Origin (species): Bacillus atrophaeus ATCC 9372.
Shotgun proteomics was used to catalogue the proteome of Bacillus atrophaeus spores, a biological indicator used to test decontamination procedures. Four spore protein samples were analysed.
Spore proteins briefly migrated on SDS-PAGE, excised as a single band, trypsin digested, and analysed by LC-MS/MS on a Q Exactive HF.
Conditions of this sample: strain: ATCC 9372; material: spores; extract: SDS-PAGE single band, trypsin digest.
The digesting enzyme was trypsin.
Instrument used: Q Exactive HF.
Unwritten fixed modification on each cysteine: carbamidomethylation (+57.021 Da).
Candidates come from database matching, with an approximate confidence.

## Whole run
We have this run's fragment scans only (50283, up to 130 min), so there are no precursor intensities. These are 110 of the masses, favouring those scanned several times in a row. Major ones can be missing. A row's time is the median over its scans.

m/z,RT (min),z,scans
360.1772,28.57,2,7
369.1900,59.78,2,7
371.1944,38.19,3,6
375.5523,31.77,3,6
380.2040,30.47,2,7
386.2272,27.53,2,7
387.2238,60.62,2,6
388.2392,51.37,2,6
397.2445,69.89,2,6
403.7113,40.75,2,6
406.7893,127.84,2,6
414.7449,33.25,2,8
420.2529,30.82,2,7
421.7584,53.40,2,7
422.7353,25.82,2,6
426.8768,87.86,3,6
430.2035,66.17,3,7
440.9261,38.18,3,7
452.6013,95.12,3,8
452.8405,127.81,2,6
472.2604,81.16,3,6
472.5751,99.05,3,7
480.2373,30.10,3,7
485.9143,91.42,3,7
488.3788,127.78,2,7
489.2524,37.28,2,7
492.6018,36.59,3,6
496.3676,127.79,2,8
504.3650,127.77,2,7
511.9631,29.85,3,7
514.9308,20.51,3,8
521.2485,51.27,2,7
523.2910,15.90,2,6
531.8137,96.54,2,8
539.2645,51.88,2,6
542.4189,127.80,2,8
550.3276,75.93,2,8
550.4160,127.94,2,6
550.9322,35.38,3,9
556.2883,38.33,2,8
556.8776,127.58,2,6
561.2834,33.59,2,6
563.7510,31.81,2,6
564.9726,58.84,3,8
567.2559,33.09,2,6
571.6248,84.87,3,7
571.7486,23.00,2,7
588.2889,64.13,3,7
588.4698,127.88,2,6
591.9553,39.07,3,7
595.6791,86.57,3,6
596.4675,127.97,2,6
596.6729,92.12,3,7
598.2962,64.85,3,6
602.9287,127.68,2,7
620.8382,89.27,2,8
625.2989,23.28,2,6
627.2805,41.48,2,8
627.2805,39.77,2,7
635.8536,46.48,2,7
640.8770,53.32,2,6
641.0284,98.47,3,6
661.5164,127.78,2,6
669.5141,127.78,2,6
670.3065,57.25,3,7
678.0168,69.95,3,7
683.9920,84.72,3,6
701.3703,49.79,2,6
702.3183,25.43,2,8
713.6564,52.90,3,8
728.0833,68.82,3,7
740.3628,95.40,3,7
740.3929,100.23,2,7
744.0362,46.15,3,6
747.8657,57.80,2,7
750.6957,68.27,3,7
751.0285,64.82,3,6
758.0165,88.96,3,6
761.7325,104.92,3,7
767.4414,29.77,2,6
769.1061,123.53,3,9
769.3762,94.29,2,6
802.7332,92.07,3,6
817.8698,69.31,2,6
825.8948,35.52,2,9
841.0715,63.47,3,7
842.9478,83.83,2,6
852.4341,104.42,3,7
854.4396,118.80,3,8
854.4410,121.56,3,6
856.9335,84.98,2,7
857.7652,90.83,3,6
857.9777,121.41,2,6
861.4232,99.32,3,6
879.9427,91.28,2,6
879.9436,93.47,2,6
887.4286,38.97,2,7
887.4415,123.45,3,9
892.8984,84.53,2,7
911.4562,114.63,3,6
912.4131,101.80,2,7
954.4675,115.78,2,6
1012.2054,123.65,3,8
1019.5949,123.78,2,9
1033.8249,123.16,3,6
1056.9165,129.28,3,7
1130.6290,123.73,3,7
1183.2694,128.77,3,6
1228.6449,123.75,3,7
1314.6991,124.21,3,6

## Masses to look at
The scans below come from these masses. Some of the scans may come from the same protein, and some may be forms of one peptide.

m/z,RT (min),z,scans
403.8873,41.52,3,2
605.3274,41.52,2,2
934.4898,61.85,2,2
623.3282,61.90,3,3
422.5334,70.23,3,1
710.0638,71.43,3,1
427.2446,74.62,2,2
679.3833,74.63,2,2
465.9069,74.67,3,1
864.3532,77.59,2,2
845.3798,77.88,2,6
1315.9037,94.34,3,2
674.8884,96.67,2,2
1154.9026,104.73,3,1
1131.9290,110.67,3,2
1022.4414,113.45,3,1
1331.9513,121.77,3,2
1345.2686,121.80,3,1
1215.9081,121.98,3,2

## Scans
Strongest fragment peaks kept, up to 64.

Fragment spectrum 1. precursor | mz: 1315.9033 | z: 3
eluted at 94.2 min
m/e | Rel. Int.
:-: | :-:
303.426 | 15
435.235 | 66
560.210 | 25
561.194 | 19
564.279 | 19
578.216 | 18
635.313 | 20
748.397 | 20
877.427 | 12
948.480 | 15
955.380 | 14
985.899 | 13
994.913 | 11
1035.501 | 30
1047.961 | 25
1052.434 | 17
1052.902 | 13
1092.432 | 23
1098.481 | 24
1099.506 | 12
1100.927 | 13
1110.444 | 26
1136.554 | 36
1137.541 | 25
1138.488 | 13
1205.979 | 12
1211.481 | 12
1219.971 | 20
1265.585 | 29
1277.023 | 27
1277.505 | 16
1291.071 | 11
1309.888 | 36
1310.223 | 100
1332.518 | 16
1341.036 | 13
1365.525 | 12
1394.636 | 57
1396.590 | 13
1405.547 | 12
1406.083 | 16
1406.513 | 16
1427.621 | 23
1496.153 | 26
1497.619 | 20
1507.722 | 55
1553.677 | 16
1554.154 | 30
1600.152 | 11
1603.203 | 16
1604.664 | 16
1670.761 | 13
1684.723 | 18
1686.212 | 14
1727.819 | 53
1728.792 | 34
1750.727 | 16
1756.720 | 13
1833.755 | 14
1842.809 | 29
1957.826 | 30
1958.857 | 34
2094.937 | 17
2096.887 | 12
Explained peaks:
435.235 y3 +PYR
564.279 y4 +E
635.313 y5 +A
748.397 y6 +I
877.427 y7 +E
948.480 y8 +A
1035.501 y9 +S
1136.554 y10 +T
1265.585 y11 +E
1394.636 y12 +E
1507.722 y13 +L
1670.761 y14 +Y
1727.819 y15 +G
1842.809 y16 +D
1957.826 y17 +D
2094.937 y18 +H
1047.961 y18++
1098.481 y19++ +T
1291.071 y23++
1427.621 y26++ +GSE
1496.153 y27++ +H
1553.677 y28++ +D
1603.203 y29++ +V
1684.723 y30++ +Y
578.216 b5
955.380 b8 +YVD
1092.432 b9 +H
1365.525 b12 +GSE
1750.727 b16
994.913 b18++ +TH
1052.434 b19++ +D
1219.971 b22++ +DGY
1341.036 b24++ +LE
560.210 b5-H2O
561.194 b5-NH3
1405.547 b13-NH3
1833.755 b17-H2O
985.899 b18-H2O++
1100.927 b20-H2O++
1211.481 b22-NH3++
1332.518 b24-NH3++
1396.590 b25-H2O++
1309.888 p-H2O+++
1310.223 p-NH3+++
Rank 1: EGNNYYVDHGSEGTNITHDDGYLEETSAEIAEPYR
Conf.: 99%

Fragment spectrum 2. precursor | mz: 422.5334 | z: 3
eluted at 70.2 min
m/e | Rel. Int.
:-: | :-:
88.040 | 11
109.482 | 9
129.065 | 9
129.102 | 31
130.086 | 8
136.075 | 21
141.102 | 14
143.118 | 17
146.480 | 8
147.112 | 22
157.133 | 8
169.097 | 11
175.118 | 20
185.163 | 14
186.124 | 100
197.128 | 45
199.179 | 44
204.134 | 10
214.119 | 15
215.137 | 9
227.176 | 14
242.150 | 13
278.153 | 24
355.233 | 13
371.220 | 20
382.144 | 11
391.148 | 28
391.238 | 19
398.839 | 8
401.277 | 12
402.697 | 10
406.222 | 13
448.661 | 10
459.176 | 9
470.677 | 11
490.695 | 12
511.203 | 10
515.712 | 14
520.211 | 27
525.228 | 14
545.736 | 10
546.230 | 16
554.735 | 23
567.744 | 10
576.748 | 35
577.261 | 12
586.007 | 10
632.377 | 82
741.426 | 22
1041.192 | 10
Explained peaks:
175.118 y1 +R
470.677 y8++
520.211 y9++ +V
576.748 y10++ +I
227.176 b2 +II
511.203 y9-H2O++
567.744 y10-H2O++
199.179 a2
136.075 imm. Y
Rank 1: IIVDTYGGYAR plus a calcium ion in place of two protons (+37.947 Da), site not determined
Conf.: 35%

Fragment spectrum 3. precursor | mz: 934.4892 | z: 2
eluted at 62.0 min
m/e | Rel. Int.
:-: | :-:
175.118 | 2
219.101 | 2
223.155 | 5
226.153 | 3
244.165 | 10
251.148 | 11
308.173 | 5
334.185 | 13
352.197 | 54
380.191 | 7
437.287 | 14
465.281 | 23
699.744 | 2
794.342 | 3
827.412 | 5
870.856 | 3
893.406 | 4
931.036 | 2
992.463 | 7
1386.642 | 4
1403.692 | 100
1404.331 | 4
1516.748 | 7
Explained peaks:
175.118 y1 +R
794.342 y6
893.406 y7 +V
992.463 y8 +V
1403.692 y12
1516.748 y13 +L
827.412 y14++ +H
352.197 b3 +ITH
465.281 b4 +L
1386.642 y12-NH3
334.185 b3-H2O
437.287 a4
223.155 int. HL-CO
251.148 int. HL
Rank 1: ITHLPTNVVVTCQTER
Conf.: 90%

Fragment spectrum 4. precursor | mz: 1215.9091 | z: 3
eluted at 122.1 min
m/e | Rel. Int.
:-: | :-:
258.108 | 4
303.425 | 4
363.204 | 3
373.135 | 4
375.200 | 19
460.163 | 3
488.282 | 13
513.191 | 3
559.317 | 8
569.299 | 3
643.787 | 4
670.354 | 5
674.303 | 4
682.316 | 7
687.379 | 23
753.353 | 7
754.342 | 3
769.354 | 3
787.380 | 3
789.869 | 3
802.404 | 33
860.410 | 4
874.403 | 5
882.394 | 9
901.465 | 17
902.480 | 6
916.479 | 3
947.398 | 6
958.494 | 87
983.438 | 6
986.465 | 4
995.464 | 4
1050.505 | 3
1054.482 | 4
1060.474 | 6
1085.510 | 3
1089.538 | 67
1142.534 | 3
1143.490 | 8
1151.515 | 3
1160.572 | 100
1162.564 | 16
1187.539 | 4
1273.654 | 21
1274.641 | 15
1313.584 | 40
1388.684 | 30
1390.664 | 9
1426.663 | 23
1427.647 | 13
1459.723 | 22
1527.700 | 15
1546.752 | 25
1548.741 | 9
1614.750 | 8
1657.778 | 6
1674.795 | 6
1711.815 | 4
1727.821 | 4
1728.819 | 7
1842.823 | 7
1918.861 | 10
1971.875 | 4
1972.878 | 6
Explained peaks:
375.200 y3 +EAR
488.282 y4 +L
559.317 y5 +A
687.379 y6 +Q
802.404 y7 +D
901.465 y8 +V
958.494 y9 +G
1089.538 y10 +M
1160.572 y11 +A
1273.654 y12 +I
1388.684 y13 +D
1459.723 y14 +A
1546.752 y15 +S
1674.795 y16 +Q
1918.861 y18 +DE
363.204 b3 +AKY
682.316 b6 +GFD
753.353 b7 +A
882.394 b8 +E
983.438 b9 +T
1143.490 b10 +C
1313.584 b12 +AV
1426.663 b13 +L
1527.700 b14 +T
1614.750 b15 +S
1727.821 b16 +I
1842.823 b17 +D
1971.875 b18 +E
986.465 b18++
670.354 y6-NH3
1657.778 y16-NH3
258.108 int. EQ
373.135 int. DEQ
460.163 int. DEQS
1728.819 b16 isotope
1972.878 b18 isotope
Rank 1: AKYGFDAETCAVLTSIDEQSADIAMGVDQALEAR
Conf.: 99%

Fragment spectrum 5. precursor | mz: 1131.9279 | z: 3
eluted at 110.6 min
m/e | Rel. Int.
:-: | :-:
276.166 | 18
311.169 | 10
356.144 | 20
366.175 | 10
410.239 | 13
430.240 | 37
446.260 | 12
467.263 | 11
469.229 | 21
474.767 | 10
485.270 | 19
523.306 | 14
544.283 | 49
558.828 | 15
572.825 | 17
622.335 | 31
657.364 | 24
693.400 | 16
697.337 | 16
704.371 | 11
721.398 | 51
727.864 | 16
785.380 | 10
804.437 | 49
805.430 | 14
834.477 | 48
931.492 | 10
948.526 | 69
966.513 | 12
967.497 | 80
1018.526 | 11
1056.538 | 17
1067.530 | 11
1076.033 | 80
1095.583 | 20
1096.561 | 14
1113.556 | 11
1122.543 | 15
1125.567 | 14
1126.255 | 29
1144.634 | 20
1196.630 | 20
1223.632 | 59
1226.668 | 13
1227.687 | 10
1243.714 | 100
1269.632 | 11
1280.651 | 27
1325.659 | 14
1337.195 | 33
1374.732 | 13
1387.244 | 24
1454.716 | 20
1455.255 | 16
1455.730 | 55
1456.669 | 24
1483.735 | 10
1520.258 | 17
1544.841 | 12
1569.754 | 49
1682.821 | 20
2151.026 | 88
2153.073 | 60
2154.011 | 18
Explained peaks:
430.240 y4
544.283 y5 +N
657.364 y6 +I
804.437 y7 +F
967.497 y8 +Y
1095.583 y9 +K
1196.630 y10 +T
1454.716 y12 +EE
727.864 y12++
1569.754 y13 +D
785.380 y13++
1682.821 y14 +I
2151.026 y18
1076.033 y18++
1125.567 y19++ +V
1223.632 y21++ +PV
1280.651 y22++ +N
1337.195 y23++ +I
1455.255 y25++ +HV
485.270 b4
622.335 b5 +H
721.398 b6 +V
834.477 b7 +I
948.526 b8 +N
474.767 b8++
1144.634 b10 +PV
572.825 b10++
1243.714 b11 +V
1067.530 y18-NH3++
467.263 b4-H2O
704.371 b6-NH3
931.492 b8-NH3
1226.668 b11-NH3
693.400 a6
1126.255 p-NH3+++
311.169 int. NPV
356.144 int. PEE
366.175 int. EHV
410.239 int. NPVV
469.229 int. PEEL
697.337 int. PEELID
Rank 1: NLKEHVINPVVPEELIDEETKYFINPTGR
Conf.: 99%

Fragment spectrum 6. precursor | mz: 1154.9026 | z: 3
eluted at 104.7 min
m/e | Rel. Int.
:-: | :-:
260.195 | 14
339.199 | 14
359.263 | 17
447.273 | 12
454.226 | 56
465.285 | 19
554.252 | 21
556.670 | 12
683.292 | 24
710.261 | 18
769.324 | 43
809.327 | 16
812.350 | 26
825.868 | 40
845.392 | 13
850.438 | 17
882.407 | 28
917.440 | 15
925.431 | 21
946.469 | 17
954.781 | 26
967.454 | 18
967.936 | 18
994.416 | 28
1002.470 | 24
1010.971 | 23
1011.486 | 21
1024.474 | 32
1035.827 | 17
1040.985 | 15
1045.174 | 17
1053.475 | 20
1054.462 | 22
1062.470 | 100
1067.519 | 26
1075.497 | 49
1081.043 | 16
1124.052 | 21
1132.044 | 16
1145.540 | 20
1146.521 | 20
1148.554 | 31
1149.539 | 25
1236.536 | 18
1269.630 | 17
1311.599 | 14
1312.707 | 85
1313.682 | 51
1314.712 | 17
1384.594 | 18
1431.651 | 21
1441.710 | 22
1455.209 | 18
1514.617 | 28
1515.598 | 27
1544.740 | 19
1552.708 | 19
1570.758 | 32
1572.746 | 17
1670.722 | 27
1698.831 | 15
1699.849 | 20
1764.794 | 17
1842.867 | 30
Explained peaks:
359.263 y3 +LVK
1313.682 y11
1699.849 y14 +KEE
850.438 y14++
1269.630 y21++
1455.209 y24++ +EEL
1045.174 y26+++ +SH
554.252 b5
683.292 b6 +E
812.350 b7 +E
925.431 b8 +L
1053.475 b9 +Q
769.324 b13++
825.868 b14++ +L
882.407 b15++ +L
946.469 b16++ +K
1010.971 b17++ +E
1075.497 b18++ +E
1124.052 b19++ +P
1431.651 b24++
1552.708 b26++ +LE
1081.043 y18-NH3++
1002.470 b17-NH3++
Rank 1: LSESHEELQMTHDLLKEEPDEELQ(deam)LELVK
Conf.: 85%

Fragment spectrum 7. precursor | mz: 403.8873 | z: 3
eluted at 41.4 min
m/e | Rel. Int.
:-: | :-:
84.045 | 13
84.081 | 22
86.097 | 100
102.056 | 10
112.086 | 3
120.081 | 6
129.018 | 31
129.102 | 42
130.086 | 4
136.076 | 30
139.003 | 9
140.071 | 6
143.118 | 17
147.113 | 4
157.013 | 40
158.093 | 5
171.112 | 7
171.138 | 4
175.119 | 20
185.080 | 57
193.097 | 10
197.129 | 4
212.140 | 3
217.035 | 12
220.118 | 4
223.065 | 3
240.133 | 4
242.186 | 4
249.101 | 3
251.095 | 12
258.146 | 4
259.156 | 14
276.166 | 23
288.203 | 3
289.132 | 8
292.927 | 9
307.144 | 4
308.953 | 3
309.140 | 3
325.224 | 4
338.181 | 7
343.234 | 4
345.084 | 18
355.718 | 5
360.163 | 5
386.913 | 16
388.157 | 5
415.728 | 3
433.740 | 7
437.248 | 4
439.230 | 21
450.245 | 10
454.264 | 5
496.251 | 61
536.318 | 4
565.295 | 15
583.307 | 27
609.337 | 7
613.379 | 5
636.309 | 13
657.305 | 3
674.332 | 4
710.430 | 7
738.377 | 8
Explained peaks:
175.119 y1 +R
276.166 y2 +T
439.230 y3 +Y
220.118 y3++
496.251 y4 +G
609.337 y5 +I
738.377 y6 +E
433.740 y7++ +K
158.093 y1-NH3
454.264 b4-H2O
583.307 b5-H2O
102.056 a1
325.224 int. TIK-H2O
343.234 int. TIK
84.045 imm. E-H2O
84.081 imm. K-NH3
86.097 imm. L/I
112.086 imm. R-NH3
136.076 imm. Y
Rank 1: ETIKEIGYTR
Conf.: 99%

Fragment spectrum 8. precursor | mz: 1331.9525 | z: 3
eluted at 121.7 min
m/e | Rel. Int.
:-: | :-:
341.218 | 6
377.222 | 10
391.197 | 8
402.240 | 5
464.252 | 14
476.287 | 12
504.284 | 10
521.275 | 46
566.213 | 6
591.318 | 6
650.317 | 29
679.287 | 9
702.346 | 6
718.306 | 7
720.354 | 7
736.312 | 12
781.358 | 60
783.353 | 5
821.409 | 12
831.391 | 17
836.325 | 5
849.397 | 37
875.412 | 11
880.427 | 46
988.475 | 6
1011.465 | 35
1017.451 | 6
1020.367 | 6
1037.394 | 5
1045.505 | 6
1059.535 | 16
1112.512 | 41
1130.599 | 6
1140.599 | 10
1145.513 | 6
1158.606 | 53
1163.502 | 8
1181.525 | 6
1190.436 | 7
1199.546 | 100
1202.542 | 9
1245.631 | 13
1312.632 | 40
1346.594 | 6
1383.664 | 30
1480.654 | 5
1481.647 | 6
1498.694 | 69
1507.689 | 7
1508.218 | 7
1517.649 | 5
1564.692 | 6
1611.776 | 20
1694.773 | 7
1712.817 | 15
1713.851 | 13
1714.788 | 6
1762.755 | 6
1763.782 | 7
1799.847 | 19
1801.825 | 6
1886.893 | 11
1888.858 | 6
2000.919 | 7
Explained peaks:
377.222 y3 +MVK
464.252 y4 +S
521.275 y5 +G
650.317 y6 +E
781.358 y7 +M
880.427 y8 +V
1011.465 y9 +M
1112.512 y10 +T
1199.546 y11 +S
1312.632 y12 +L
1383.664 y13 +A
1498.694 y14 +D
1611.776 y15 +I
1712.817 y16 +T
1799.847 y17 +S
1886.893 y18 +S
2000.919 y19 +N
1346.594 y25++
341.218 b4
504.284 b5 +Y
591.318 b6 +S
720.354 b7 +E
849.397 b8 +E
1059.535 b10 +PL
1158.606 b11 +V
1245.631 b12 +S
1694.773 b16
1181.525 y11-H2O
702.346 b7-H2O
831.391 b8-H2O
1140.599 b11-H2O
476.287 a5
Rank 1: GILGYSEEPLVSGDYNGNQNSSTIDALSTMVMEGSMVK
Conf.: 99%

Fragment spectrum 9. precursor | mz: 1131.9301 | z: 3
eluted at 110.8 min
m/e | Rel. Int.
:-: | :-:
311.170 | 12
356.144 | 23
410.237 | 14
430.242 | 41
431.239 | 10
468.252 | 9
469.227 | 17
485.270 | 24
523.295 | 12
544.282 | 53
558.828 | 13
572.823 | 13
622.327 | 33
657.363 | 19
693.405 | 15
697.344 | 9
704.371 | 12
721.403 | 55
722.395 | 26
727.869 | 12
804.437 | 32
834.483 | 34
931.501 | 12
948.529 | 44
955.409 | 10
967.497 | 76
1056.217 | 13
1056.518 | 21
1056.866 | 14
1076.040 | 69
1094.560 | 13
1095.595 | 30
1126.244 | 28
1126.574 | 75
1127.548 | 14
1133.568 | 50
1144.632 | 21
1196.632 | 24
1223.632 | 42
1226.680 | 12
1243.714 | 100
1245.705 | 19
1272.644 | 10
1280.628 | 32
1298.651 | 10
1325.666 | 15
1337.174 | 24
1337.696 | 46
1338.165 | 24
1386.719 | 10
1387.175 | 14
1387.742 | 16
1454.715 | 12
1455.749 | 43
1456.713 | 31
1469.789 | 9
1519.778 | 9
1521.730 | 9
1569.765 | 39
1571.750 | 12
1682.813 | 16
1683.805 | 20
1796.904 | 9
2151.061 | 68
Same precursor as scan 5 and at about the same time. The peaks in common include that scan's y12++, y13, y14, y18, y18++, y21++, y22++ and y23++.
Explained peaks:
430.242 y4
544.282 y5 +N
657.363 y6 +I
804.437 y7 +F
967.497 y8 +Y
1095.595 y9 +K
1196.632 y10 +T
1325.666 y11 +E
1454.715 y12 +E
727.869 y12++
1569.765 y13 +D
1682.813 y14 +I
2151.061 y18
1076.040 y18++
1223.632 y21++ +PVV
1280.628 y22++ +N
1337.174 y23++ +I
1386.719 y24++ +V
1519.778 y26++ +EH
1056.217 y27+++ +K
485.270 b4
622.327 b5 +H
721.403 b6 +V
834.483 b7 +I
948.529 b8 +N
523.295 b9++ +P
1144.632 b10 +V
572.823 b10++
1243.714 b11 +V
1469.789 b13 +PE
468.252 b4-NH3
704.371 b6-NH3
931.501 b8-NH3
1226.680 b11-NH3
693.405 a6
1126.244 p-NH3+++
311.170 int. NPV
356.144 int. PEE
410.237 int. NPVV
469.227 int. PEEL
1126.574 p-NH3+++ isotope
1683.805 y14 isotope
Rank 1: NLKEHVINPVVPEELIDEETKYFINPTGR
Conf.: 99%

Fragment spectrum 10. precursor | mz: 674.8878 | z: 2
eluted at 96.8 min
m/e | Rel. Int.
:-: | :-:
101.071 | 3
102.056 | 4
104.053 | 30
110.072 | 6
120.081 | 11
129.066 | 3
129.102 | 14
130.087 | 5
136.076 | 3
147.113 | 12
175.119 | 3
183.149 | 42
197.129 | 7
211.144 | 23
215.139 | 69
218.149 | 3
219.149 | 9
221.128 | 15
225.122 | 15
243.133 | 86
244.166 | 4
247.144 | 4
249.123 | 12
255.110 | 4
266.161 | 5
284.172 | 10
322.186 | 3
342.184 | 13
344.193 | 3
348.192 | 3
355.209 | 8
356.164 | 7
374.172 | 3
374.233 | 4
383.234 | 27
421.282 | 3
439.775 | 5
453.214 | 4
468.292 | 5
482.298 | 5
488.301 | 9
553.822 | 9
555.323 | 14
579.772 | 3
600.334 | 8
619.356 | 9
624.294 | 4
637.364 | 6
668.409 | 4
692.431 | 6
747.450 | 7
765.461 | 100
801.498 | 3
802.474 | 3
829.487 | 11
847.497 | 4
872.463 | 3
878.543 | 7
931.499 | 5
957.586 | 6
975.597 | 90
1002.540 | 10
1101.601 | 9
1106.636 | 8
Explained peaks:
147.113 y1 +K
284.172 y2 +H
355.209 y3 +A
468.292 y4 +L
555.323 y5 +S
668.409 y6 +I
765.461 y7 +P
383.234 y7++
878.543 y8 +L
439.775 y8++
975.597 y9 +P
488.301 y9++
1106.636 y10 +M
553.822 y10++
243.133 b2 +EL
374.172 b3 +M
129.102 y1-H2O
130.087 y1-NH3
266.161 y2-H2O
747.450 y7-H2O
374.233 y7-H2O++
957.586 y9-H2O
225.122 b2-H2O
356.164 b3-H2O
453.214 b4-H2O
102.056 a1
215.139 a2
183.149 int. PL-CO
211.144 int. PL
322.186 int. LAH
342.184 int. LMP
421.282 int. PLPI
482.298 int. PISLA
619.356 int. PISLAH
104.053 imm. M
110.072 imm. H
Rank 1: ELMPLPISLAHK
Conf.: 99%

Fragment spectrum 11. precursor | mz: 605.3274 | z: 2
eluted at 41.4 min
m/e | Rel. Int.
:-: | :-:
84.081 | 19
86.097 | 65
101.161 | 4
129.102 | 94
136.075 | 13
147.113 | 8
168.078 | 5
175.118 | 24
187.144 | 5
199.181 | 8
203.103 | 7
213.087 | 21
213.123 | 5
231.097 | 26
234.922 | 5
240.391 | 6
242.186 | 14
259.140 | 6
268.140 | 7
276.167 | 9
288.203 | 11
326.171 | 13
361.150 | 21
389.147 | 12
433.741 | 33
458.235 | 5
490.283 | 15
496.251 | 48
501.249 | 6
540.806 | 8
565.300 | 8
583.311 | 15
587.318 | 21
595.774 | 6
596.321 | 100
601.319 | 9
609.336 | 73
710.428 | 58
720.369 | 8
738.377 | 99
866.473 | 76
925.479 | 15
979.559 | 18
Same neutral mass as scan 7, in a different charge state and at about the same time. The peaks in common include that scan's y1, y2, y4, y5, y6 and y7++.
Explained peaks:
175.118 y1 +R
276.167 y2 +T
496.251 y4 +GY
609.336 y5 +I
738.377 y6 +E
866.473 y7 +K
433.741 y7++
979.559 y8 +I
490.283 y8++
540.806 y9++ +T
231.097 b2 +ET
601.319 b5 +IKE
259.140 y2-NH3
720.369 y6-H2O
213.087 b2-H2O
326.171 b3-H2O
583.311 b5-H2O
203.103 a2
596.321 p-H2O++
242.186 int. IK
84.081 imm. K-NH3
86.097 imm. L/I
136.075 imm. Y
Rank 1: ETIKEIGYTR
Conf.: 99%

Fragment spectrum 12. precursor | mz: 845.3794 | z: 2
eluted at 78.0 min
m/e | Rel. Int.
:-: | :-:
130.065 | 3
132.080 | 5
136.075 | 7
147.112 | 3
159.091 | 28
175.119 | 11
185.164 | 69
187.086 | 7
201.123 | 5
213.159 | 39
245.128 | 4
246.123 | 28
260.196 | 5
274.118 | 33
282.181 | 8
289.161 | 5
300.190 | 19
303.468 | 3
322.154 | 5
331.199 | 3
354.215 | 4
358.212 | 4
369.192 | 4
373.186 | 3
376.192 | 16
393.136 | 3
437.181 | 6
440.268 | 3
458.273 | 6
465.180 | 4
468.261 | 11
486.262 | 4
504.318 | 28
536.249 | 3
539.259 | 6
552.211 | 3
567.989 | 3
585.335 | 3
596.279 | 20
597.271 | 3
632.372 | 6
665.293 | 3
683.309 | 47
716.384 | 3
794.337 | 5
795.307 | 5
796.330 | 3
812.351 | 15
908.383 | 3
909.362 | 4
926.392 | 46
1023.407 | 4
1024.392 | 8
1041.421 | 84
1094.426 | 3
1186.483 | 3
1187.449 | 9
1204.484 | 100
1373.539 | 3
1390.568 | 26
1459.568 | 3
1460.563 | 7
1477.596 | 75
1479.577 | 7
Explained peaks:
175.119 y1 +R
289.161 y2 +N
376.192 y3 +S
539.259 y4 +Y
596.279 y5 +G
683.309 y6 +S
812.351 y7 +E
926.392 y8 +N
1041.421 y9 +D
1204.484 y10 +Y
1390.568 y11 +W
1477.596 y12 +S
213.159 b2 +VI
300.190 b3 +S
665.293 y6-H2O
794.337 y7-H2O
908.383 y8-H2O
909.362 y8-NH3
1023.407 y9-H2O
1024.392 y9-NH3
1186.483 y10-H2O
1187.449 y10-NH3
1373.539 y11-NH3
1460.563 y12-NH3
282.181 b3-H2O
468.261 b4-H2O
185.164 a2
201.123 int. IS
246.123 int. SW-CO
274.118 int. SW
393.136 int. YDN
437.181 int. SWY
465.180 int. WYD
552.211 int. SWYD
136.075 imm. Y
159.091 imm. W
Rank 1: VISWYDNESGYSNR
Conf.: 99%

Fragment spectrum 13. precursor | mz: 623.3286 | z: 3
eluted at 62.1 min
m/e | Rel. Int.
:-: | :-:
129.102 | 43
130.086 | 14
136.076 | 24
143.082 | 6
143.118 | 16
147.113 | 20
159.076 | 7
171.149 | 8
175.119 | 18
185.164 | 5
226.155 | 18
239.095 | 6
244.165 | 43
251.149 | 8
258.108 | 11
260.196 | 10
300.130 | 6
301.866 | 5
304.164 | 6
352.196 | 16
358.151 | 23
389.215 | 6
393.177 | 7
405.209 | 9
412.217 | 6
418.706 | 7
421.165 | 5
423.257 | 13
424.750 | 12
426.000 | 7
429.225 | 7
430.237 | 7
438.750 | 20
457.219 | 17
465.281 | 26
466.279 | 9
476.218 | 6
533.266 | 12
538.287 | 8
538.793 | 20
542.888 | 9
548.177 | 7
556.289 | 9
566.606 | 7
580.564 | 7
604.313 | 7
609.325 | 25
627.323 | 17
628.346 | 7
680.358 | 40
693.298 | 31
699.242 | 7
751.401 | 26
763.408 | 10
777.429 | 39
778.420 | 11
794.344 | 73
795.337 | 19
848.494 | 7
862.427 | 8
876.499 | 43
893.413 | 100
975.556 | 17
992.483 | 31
Same neutral mass as scan 3, at another charge and at about the same time. The peaks in common include that scan's b3, b4, y1, y6, y7 and y8.
Explained peaks:
175.119 y1 +R
304.164 y2 +E
405.209 y3 +T
533.266 y4 +Q
693.298 y5 +C
794.344 y6 +T
893.413 y7 +V
992.483 y8 +V
352.196 b3 +ITH
465.281 b4 +L
777.429 b7 +PTN
389.215 b7++
876.499 b8 +V
438.750 b8++
975.556 b9 +V
430.237 b8-NH3++
848.494 a8
251.149 int. HL
412.217 int. PTNV
Rank 1: ITHLPTNVVVTCQTER
Conf.: 99%
Another precursor seems to contribute: GYHVVASTGNQAAADYLK, 3+, precursor 622.31. Ions: y1 147.113, y2 260.196, b3 358.151, y3 423.257, b4 457.219, y4 538.287, b5 556.289, y5 609.325, b6 627.323, y6 680.358, y7 751.401

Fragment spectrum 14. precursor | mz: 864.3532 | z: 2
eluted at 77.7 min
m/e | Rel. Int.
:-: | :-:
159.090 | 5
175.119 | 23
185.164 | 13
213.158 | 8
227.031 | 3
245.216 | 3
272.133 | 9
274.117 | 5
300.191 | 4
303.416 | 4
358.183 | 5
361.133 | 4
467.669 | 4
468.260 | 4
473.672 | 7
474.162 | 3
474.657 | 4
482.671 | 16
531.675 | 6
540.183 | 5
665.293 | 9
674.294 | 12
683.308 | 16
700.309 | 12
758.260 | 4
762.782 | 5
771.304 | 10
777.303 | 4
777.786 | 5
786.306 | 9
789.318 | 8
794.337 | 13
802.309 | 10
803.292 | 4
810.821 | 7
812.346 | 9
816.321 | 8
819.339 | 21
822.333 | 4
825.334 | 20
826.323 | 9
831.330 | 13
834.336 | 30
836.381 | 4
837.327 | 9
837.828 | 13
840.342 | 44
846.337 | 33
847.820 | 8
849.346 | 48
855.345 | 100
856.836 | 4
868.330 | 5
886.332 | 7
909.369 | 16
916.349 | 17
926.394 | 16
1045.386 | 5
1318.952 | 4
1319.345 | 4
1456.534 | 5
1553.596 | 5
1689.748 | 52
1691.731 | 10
Compared with scan 12, this peptide measures about 37.95 Da heavier. Recurring here: that scan's b2, b3, y1, y6, y7 and y8.
Explained peaks:
175.119 y1 +R
683.308 y6
812.346 y7 +E
926.394 y8 +N
540.183 y9++ +D(ca)
213.158 b2 +VI
300.191 b3 +S
802.309 b6 +WYD(ca)
916.349 b7 +N
1045.386 b8 +E
1553.596 b13
272.133 y2-NH3
358.183 y3-H2O
665.293 y6-H2O
794.337 y7-H2O
909.369 y8-NH3
531.675 y9-NH3++
468.260 b4-H2O
185.164 a2
855.345 p-H2O++
159.090 imm. W
Rank 1: VISWYDNESGYSNR plus a calcium ion in place of two protons (+37.947 Da), site not determined
Conf.: 90%

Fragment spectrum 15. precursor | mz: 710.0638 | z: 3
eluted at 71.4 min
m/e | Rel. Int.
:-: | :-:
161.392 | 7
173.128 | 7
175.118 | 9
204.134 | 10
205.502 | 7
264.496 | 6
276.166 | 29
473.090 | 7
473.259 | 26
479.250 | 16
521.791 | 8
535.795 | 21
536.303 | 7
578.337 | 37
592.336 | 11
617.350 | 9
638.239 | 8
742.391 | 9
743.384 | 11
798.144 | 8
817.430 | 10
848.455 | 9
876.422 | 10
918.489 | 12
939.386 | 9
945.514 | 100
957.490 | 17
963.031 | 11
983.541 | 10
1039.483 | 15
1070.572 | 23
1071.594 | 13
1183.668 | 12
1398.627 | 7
Explained peaks:
204.134 y2 +GK
848.455 y7
945.514 y8 +P
473.259 y8++
957.490 b8
479.250 b8++
1070.572 b9 +I
535.795 b9++
1183.668 b10 +L
592.336 b10++
963.031 b16++
173.128 a2
Rank 1: LSEVRKEDILPYLRPDGK
Conf.: 90%

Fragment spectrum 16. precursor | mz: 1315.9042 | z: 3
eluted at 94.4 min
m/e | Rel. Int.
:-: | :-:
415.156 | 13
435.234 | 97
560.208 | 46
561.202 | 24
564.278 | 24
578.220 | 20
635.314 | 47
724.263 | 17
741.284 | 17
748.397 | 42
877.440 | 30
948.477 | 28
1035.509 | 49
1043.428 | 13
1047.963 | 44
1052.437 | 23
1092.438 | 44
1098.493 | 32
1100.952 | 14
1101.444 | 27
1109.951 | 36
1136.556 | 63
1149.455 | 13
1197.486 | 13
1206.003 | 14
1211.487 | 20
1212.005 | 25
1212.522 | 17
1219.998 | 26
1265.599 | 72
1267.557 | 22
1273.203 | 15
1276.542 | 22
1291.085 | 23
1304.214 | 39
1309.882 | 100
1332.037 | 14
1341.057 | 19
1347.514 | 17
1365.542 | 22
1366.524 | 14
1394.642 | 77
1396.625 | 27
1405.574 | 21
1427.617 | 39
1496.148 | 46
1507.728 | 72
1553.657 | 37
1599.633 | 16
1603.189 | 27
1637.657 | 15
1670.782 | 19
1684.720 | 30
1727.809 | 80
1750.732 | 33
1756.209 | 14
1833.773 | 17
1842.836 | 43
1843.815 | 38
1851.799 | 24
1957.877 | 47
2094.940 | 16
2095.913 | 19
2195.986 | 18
Same precursor as scan 1 and at about the same time. The peaks in common include that scan's y18++, y19++, y23++, y26++, y27++, y28++, y29++ and y30++.
Explained peaks:
435.234 y3 +PYR
564.278 y4 +E
635.314 y5 +A
748.397 y6 +I
877.440 y7 +E
948.477 y8 +A
1035.509 y9 +S
1136.556 y10 +T
1265.599 y11 +E
1394.642 y12 +E
1507.728 y13 +L
1670.782 y14 +Y
1727.809 y15 +G
1842.836 y16 +D
1957.877 y17 +D
2094.940 y18 +H
1047.963 y18++
2195.986 y19 +T
1098.493 y19++
1291.085 y23++
1427.617 y26++ +GSE
1496.148 y27++ +H
1553.657 y28++ +D
1603.189 y29++ +V
1684.720 y30++ +Y
415.156 b4
578.220 b5 +Y
741.284 b6 +Y
1092.438 b9 +VDH
1149.455 b10 +G
1365.542 b12 +SE
1637.657 b15 +GTN
1750.732 b16 +I
1851.799 b17 +T
1052.437 b19++ +HD
1109.951 b20++ +D
1219.998 b22++ +GY
1276.542 b23++ +L
1341.057 b24++ +E
1405.574 b25++ +E
1599.633 b29++
1756.209 b32++ +IAE
560.208 b5-H2O
561.202 b5-NH3
724.263 b6-NH3
1347.514 b12-H2O
1833.773 b17-H2O
1043.428 b19-H2O++
1100.952 b20-H2O++
1101.444 b20-NH3++
1211.487 b22-NH3++
1332.037 b24-H2O++
1309.882 p-H2O+++
Rank 1: EGNNYYVDHGSEGTNITHDDGYLEETSAEIAEPYR
Conf.: 99%

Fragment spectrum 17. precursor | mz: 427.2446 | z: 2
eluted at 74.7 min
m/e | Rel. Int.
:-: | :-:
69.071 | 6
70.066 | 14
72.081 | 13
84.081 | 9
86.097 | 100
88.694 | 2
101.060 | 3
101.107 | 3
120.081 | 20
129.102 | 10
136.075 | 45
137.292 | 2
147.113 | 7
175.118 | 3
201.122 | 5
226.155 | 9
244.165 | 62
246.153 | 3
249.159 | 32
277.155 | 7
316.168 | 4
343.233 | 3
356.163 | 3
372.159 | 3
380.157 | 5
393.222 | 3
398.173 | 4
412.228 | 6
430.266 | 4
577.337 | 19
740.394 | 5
Explained peaks:
147.113 y1 +K
244.165 y2 +P
343.233 y3 +V
430.266 y4 +S
577.337 y5 +F
740.394 y6 +Y
277.155 b2 +IY
129.102 y1-H2O
226.155 y2-H2O
249.159 a2
398.173 int. YFS
70.066 imm. P
72.081 imm. V
84.081 imm. K-NH3
86.097 imm. L/I
101.107 imm. K
120.081 imm. F
136.075 imm. Y
Rank 1: IYFSVPK
Conf.: 99%

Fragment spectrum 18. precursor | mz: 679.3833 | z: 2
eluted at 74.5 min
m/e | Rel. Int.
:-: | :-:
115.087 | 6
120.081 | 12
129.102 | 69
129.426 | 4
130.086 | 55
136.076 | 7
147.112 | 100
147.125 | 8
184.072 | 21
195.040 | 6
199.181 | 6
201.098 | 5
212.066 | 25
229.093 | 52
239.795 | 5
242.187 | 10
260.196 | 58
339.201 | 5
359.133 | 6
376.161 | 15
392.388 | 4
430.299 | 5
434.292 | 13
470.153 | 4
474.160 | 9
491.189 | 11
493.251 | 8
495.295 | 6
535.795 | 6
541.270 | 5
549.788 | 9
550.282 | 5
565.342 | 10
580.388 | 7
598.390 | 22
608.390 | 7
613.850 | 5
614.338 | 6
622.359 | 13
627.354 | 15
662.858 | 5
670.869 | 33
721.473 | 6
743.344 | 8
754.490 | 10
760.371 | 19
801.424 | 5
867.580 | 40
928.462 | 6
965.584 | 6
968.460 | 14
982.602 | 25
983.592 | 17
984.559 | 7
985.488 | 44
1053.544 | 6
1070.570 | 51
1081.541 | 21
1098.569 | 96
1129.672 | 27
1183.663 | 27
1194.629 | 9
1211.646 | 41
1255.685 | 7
Explained peaks:
147.112 y1 +K
260.196 y2 +I
430.299 y4 +GI
598.390 y6 +PA
754.490 y7 +R
867.580 y8 +L
434.292 y8++
982.602 y9 +D
1129.672 y10 +F
565.342 y10++
622.359 y11++ +N
229.093 b2 +NN
376.161 b3 +F
491.189 b4 +D
760.371 b6 +LR
928.462 b8 +PA
985.488 b9 +G
493.251 b9++
1098.569 b10 +I
549.788 b10++
1211.646 b11 +I
129.102 y1-H2O
130.086 y1-NH3
242.187 y2-H2O
965.584 y9-NH3
613.850 y11-NH3++
212.066 b2-NH3
359.133 b3-NH3
474.160 b4-NH3
743.344 b6-NH3
968.460 b9-NH3
1081.541 b10-NH3
541.270 b10-NH3++
1194.629 b11-NH3
201.098 a2
1070.570 a10
1183.663 a11
670.869 p-NH3++
339.201 int. PAGI
120.081 imm. F
Rank 1: NNFDLRPAGIIK
Conf.: 99%

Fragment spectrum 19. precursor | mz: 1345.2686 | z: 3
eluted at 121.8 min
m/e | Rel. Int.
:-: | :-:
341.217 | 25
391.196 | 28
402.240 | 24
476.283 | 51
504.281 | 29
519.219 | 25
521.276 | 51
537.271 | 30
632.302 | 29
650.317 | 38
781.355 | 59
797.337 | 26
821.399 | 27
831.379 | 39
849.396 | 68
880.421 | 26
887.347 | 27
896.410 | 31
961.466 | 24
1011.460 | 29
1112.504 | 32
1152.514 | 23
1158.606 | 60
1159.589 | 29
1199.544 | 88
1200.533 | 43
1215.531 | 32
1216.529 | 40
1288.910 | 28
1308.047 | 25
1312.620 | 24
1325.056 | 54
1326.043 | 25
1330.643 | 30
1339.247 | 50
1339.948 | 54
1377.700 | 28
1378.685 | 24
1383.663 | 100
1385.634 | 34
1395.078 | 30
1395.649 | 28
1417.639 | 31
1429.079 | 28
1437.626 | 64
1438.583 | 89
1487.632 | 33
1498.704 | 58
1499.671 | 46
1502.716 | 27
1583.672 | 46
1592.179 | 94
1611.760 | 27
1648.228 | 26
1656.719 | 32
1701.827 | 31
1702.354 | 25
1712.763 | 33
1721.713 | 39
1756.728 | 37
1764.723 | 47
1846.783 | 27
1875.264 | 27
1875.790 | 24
Explained peaks:
521.276 y5
650.317 y6 +E
781.355 y7 +M
880.421 y8 +V
1011.460 y9 +M
1112.504 y10 +T
1199.544 y11 +S
1312.620 y12 +L
1383.663 y13 +A
1498.704 y14 +D
1611.760 y15 +I
1875.790 y35++
341.217 b4
504.281 b5 +Y
849.396 b8 +SEE
632.302 y6-H2O
1756.728 y33-H2O++
831.379 b8-H2O
476.283 a5
821.399 a8
1339.247 p-H2O+++
Rank 1: GILGYSEEP(ox)LVSGDYNGNQNSSTIDALSTMVMEGSMVK, carrying an aluminium ion in place of three protons (+23.958 Da) at an undetermined site
Conf.: 40%

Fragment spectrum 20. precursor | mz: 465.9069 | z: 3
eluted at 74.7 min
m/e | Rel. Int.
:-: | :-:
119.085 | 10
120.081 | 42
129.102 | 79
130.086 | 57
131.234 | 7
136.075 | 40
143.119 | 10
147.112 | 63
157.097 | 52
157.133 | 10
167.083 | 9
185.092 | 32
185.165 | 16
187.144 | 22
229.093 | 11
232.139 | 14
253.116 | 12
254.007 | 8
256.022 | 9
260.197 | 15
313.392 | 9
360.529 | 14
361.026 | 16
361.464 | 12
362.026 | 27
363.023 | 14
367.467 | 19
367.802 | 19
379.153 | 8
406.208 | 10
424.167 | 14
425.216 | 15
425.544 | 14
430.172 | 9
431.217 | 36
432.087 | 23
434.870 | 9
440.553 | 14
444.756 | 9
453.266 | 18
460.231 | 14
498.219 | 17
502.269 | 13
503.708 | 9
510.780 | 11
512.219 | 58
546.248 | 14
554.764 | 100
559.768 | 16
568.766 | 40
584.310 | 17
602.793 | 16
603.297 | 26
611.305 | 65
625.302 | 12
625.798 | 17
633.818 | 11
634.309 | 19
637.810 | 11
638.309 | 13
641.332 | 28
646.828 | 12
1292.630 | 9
Compared with scan 18, the neutral mass is about 37.95 Da heavier. The peaks in common include that scan's b2, y1 and y2. Shifted by that mass, divided by the ion's charge: scan 18's b9++ to 512.219, b10++ to 568.766, y10++ to 584.310, y11++ to 641.332.
Explained peaks:
147.112 y1 +K
260.197 y2 +I
187.144 y3++ +I
510.780 y9++
584.310 y10++ +F
641.332 y11++ +N
229.093 b2 +NN
512.219 b9++
568.766 b10++ +I
625.302 b11++ +I
129.102 y1-H2O
130.086 y1-NH3
502.269 y9-NH3++
503.708 b9-NH3++
460.231 p-NH3+++
120.081 imm. F
625.798 b11++ isotope
Rank 1: NNFDLRPAGIIK + a calcium ion in place of two protons (+37.947 Da) (site open)
Conf.: 90%

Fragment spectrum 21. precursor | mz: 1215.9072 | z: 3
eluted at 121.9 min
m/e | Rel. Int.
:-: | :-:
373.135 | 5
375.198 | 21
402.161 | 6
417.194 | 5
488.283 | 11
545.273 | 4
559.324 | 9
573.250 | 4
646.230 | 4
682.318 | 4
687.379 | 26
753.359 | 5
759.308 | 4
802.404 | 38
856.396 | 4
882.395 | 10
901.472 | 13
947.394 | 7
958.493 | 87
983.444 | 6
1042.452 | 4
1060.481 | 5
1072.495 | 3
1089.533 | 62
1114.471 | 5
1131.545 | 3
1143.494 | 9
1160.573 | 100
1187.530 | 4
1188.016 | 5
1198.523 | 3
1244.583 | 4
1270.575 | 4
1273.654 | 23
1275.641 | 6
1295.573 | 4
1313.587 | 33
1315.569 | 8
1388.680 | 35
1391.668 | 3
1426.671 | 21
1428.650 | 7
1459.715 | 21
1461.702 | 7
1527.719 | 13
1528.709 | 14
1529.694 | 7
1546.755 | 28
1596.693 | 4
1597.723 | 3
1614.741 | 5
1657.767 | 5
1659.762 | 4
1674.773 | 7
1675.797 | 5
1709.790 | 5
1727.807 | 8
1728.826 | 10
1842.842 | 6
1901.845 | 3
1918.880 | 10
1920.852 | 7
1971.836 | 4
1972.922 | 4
Same precursor as scan 4 and at about the same time. Recurring here: scan 4's y9, y10, y11, y12, y13, y14, y15 and y18.
Explained peaks:
375.198 y3 +EAR
488.283 y4 +L
559.324 y5 +A
687.379 y6 +Q
802.404 y7 +D
901.472 y8 +V
958.493 y9 +G
1089.533 y10 +M
545.273 y10++
1160.573 y11 +A
1273.654 y12 +I
1388.680 y13 +D
1459.715 y14 +A
1546.755 y15 +S
1918.880 y18 +DEQ
682.318 b6
753.359 b7 +A
882.395 b8 +E
983.444 b9 +T
1143.494 b10 +C
1313.587 b12 +AV
1426.671 b13 +L
1527.719 b14 +T
1614.741 b15 +S
1727.807 b16 +I
1842.842 b17 +D
1072.495 y10-NH3
1657.767 y16-NH3
1901.845 y18-NH3
1295.573 b12-H2O
1597.723 b15-NH3
1270.575 b24-NH3++
373.135 int. DEQ
402.161 int. QSAD
417.194 int. TSID
Rank 1: AKYGFDAETCAVLTSIDEQSADIAMGVDQALEAR
Conf.: 99%

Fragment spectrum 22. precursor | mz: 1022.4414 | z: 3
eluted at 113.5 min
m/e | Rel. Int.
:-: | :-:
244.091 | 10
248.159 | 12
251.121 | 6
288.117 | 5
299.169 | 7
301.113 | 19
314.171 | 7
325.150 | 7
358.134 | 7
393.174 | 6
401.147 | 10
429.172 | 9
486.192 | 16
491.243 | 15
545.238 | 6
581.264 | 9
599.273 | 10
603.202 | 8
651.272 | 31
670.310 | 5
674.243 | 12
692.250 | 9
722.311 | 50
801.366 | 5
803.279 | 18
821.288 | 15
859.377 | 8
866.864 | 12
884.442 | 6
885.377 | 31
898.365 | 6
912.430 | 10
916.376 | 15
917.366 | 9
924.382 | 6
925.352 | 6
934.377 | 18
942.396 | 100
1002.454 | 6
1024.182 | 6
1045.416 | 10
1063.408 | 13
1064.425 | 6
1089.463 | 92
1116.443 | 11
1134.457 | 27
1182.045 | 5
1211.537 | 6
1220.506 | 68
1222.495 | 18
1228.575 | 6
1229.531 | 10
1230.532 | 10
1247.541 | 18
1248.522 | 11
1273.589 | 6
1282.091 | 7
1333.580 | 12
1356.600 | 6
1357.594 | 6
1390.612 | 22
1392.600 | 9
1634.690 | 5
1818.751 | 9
Explained peaks:
248.159 y2 +TK
491.243 y4 +NE
651.272 y5 +C
722.311 y6 +A
885.377 y7 +Y
942.396 y8 +G
1089.463 y9 +F
545.238 y9++
1220.506 y10 +M
1333.580 y11 +L
1390.612 y12 +G
1818.751 y17
288.117 b3 +EGT
692.250 b7
821.288 b8 +E
934.377 b9 +I
1063.408 b10 +E
1134.457 b11 +A
1247.541 b12 +I
924.382 y8-H2O
401.147 b4-H2O
603.202 b6-H2O
674.243 b7-H2O
803.279 b8-H2O
916.376 b9-H2O
1045.416 b10-H2O
1116.443 b11-H2O
1229.531 b12-H2O
1357.594 b14-H2O
244.091 int. DQ
299.169 int. QGL
301.113 int. GDQ
314.171 int. AEI
358.134 int. GDQG
1230.532 b12-H2O isotope
Rank 1: EGTMSDAEIEAIGAGDQGLMFGYACNETK
Conf.: 99%

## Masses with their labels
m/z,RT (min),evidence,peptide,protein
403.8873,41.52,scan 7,ETIKEIGYTR,metK
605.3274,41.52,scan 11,ETIKEIGYTR,metK
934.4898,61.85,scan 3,ITHLPTNVVVTCQTER,prfB
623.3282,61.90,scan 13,ITHLPTNVVVTCQTER,prfB
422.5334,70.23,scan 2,IIVDTYGGYAR + a calcium ion in place of two protons (+37.947 Da) (site open) (only a guess),"metK, if the peptide is right"
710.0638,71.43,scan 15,LSEVRKEDILPYLRPDGK,metK
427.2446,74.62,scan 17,IYFSVPK,Lyase/dioxygenase (A0ABM5LXH4)
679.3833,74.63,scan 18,NNFDLRPAGIIK,metK
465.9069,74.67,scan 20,NNFDLRPAGIIK + a calcium ion in place of two protons (+37.947 Da) (site open),metK
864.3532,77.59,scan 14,"VISWYDNESGYSNR, carrying a calcium ion in place of two protons (+37.947 Da) at an undetermined site",Glyceraldehyde-3-phosphate dehydrogenase (A0ABM5M1G9)
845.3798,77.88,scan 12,VISWYDNESGYSNR,Glyceraldehyde-3-phosphate dehydrogenase (A0ABM5M1G9)
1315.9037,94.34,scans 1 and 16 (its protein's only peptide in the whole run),EGNNYYVDHGSEGTNITHDDGYLEETSAEIAEPYR,DUF308 domain-containing protein (A0ABM5LYY5) (rests on one peptide)
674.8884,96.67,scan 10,ELMPLPISLAHK,metK
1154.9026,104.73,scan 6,LSESHEELQMTHDLLKEEPDEELQ(deam)LELVK,prfB
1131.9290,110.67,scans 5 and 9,NLKEHVINPVVPEELIDEETKYFINPTGR,metK
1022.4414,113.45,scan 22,EGTMSDAEIEAIGAGDQGLMFGYACNETK,metK
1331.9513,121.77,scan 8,GILGYSEEPLVSGDYNGNQNSSTIDALSTMVMEGSMVK,Glyceraldehyde-3-phosphate dehydrogenase (A0ABM5M1G9)
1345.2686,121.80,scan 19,GILGYSEEP(ox)LVSGDYNGNQNSSTIDALSTMVMEGSMVK + an aluminium ion in place of three protons (+23.958 Da) (site open) (only a guess),"Glyceraldehyde-3-phosphate dehydrogenase (A0ABM5M1G9), if the peptide is right"
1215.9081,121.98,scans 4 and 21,AKYGFDAETCAVLTSIDEQSADIAMGVDQALEAR,metK

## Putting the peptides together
- Scans 3, 6 and 13: 2 peptides of Peptide chain release factor 2 (prfB, A0ABM5M1M1). These scans cover residues 33-61 and 223-238 of its 327 residues.
- Scans 4, 5, 7, 9, 10, 11, 15, 18, 20, 21 and 22: 7 peptides of S-adenosylmethionine synthase (metK, A0ABM5M0D9). These scans cover residues 73-157, 162-179, 216-244 and 346-357 of its 400 residues. Scan 2 may belong here too.
- Scans 8, 12 and 14: 2 peptides of Glyceraldehyde-3-phosphate dehydrogenase (BATR1942_14955, A0ABM5M1G9). These scans cover residues 271-322 of its 335 residues. Scan 19 may belong here too.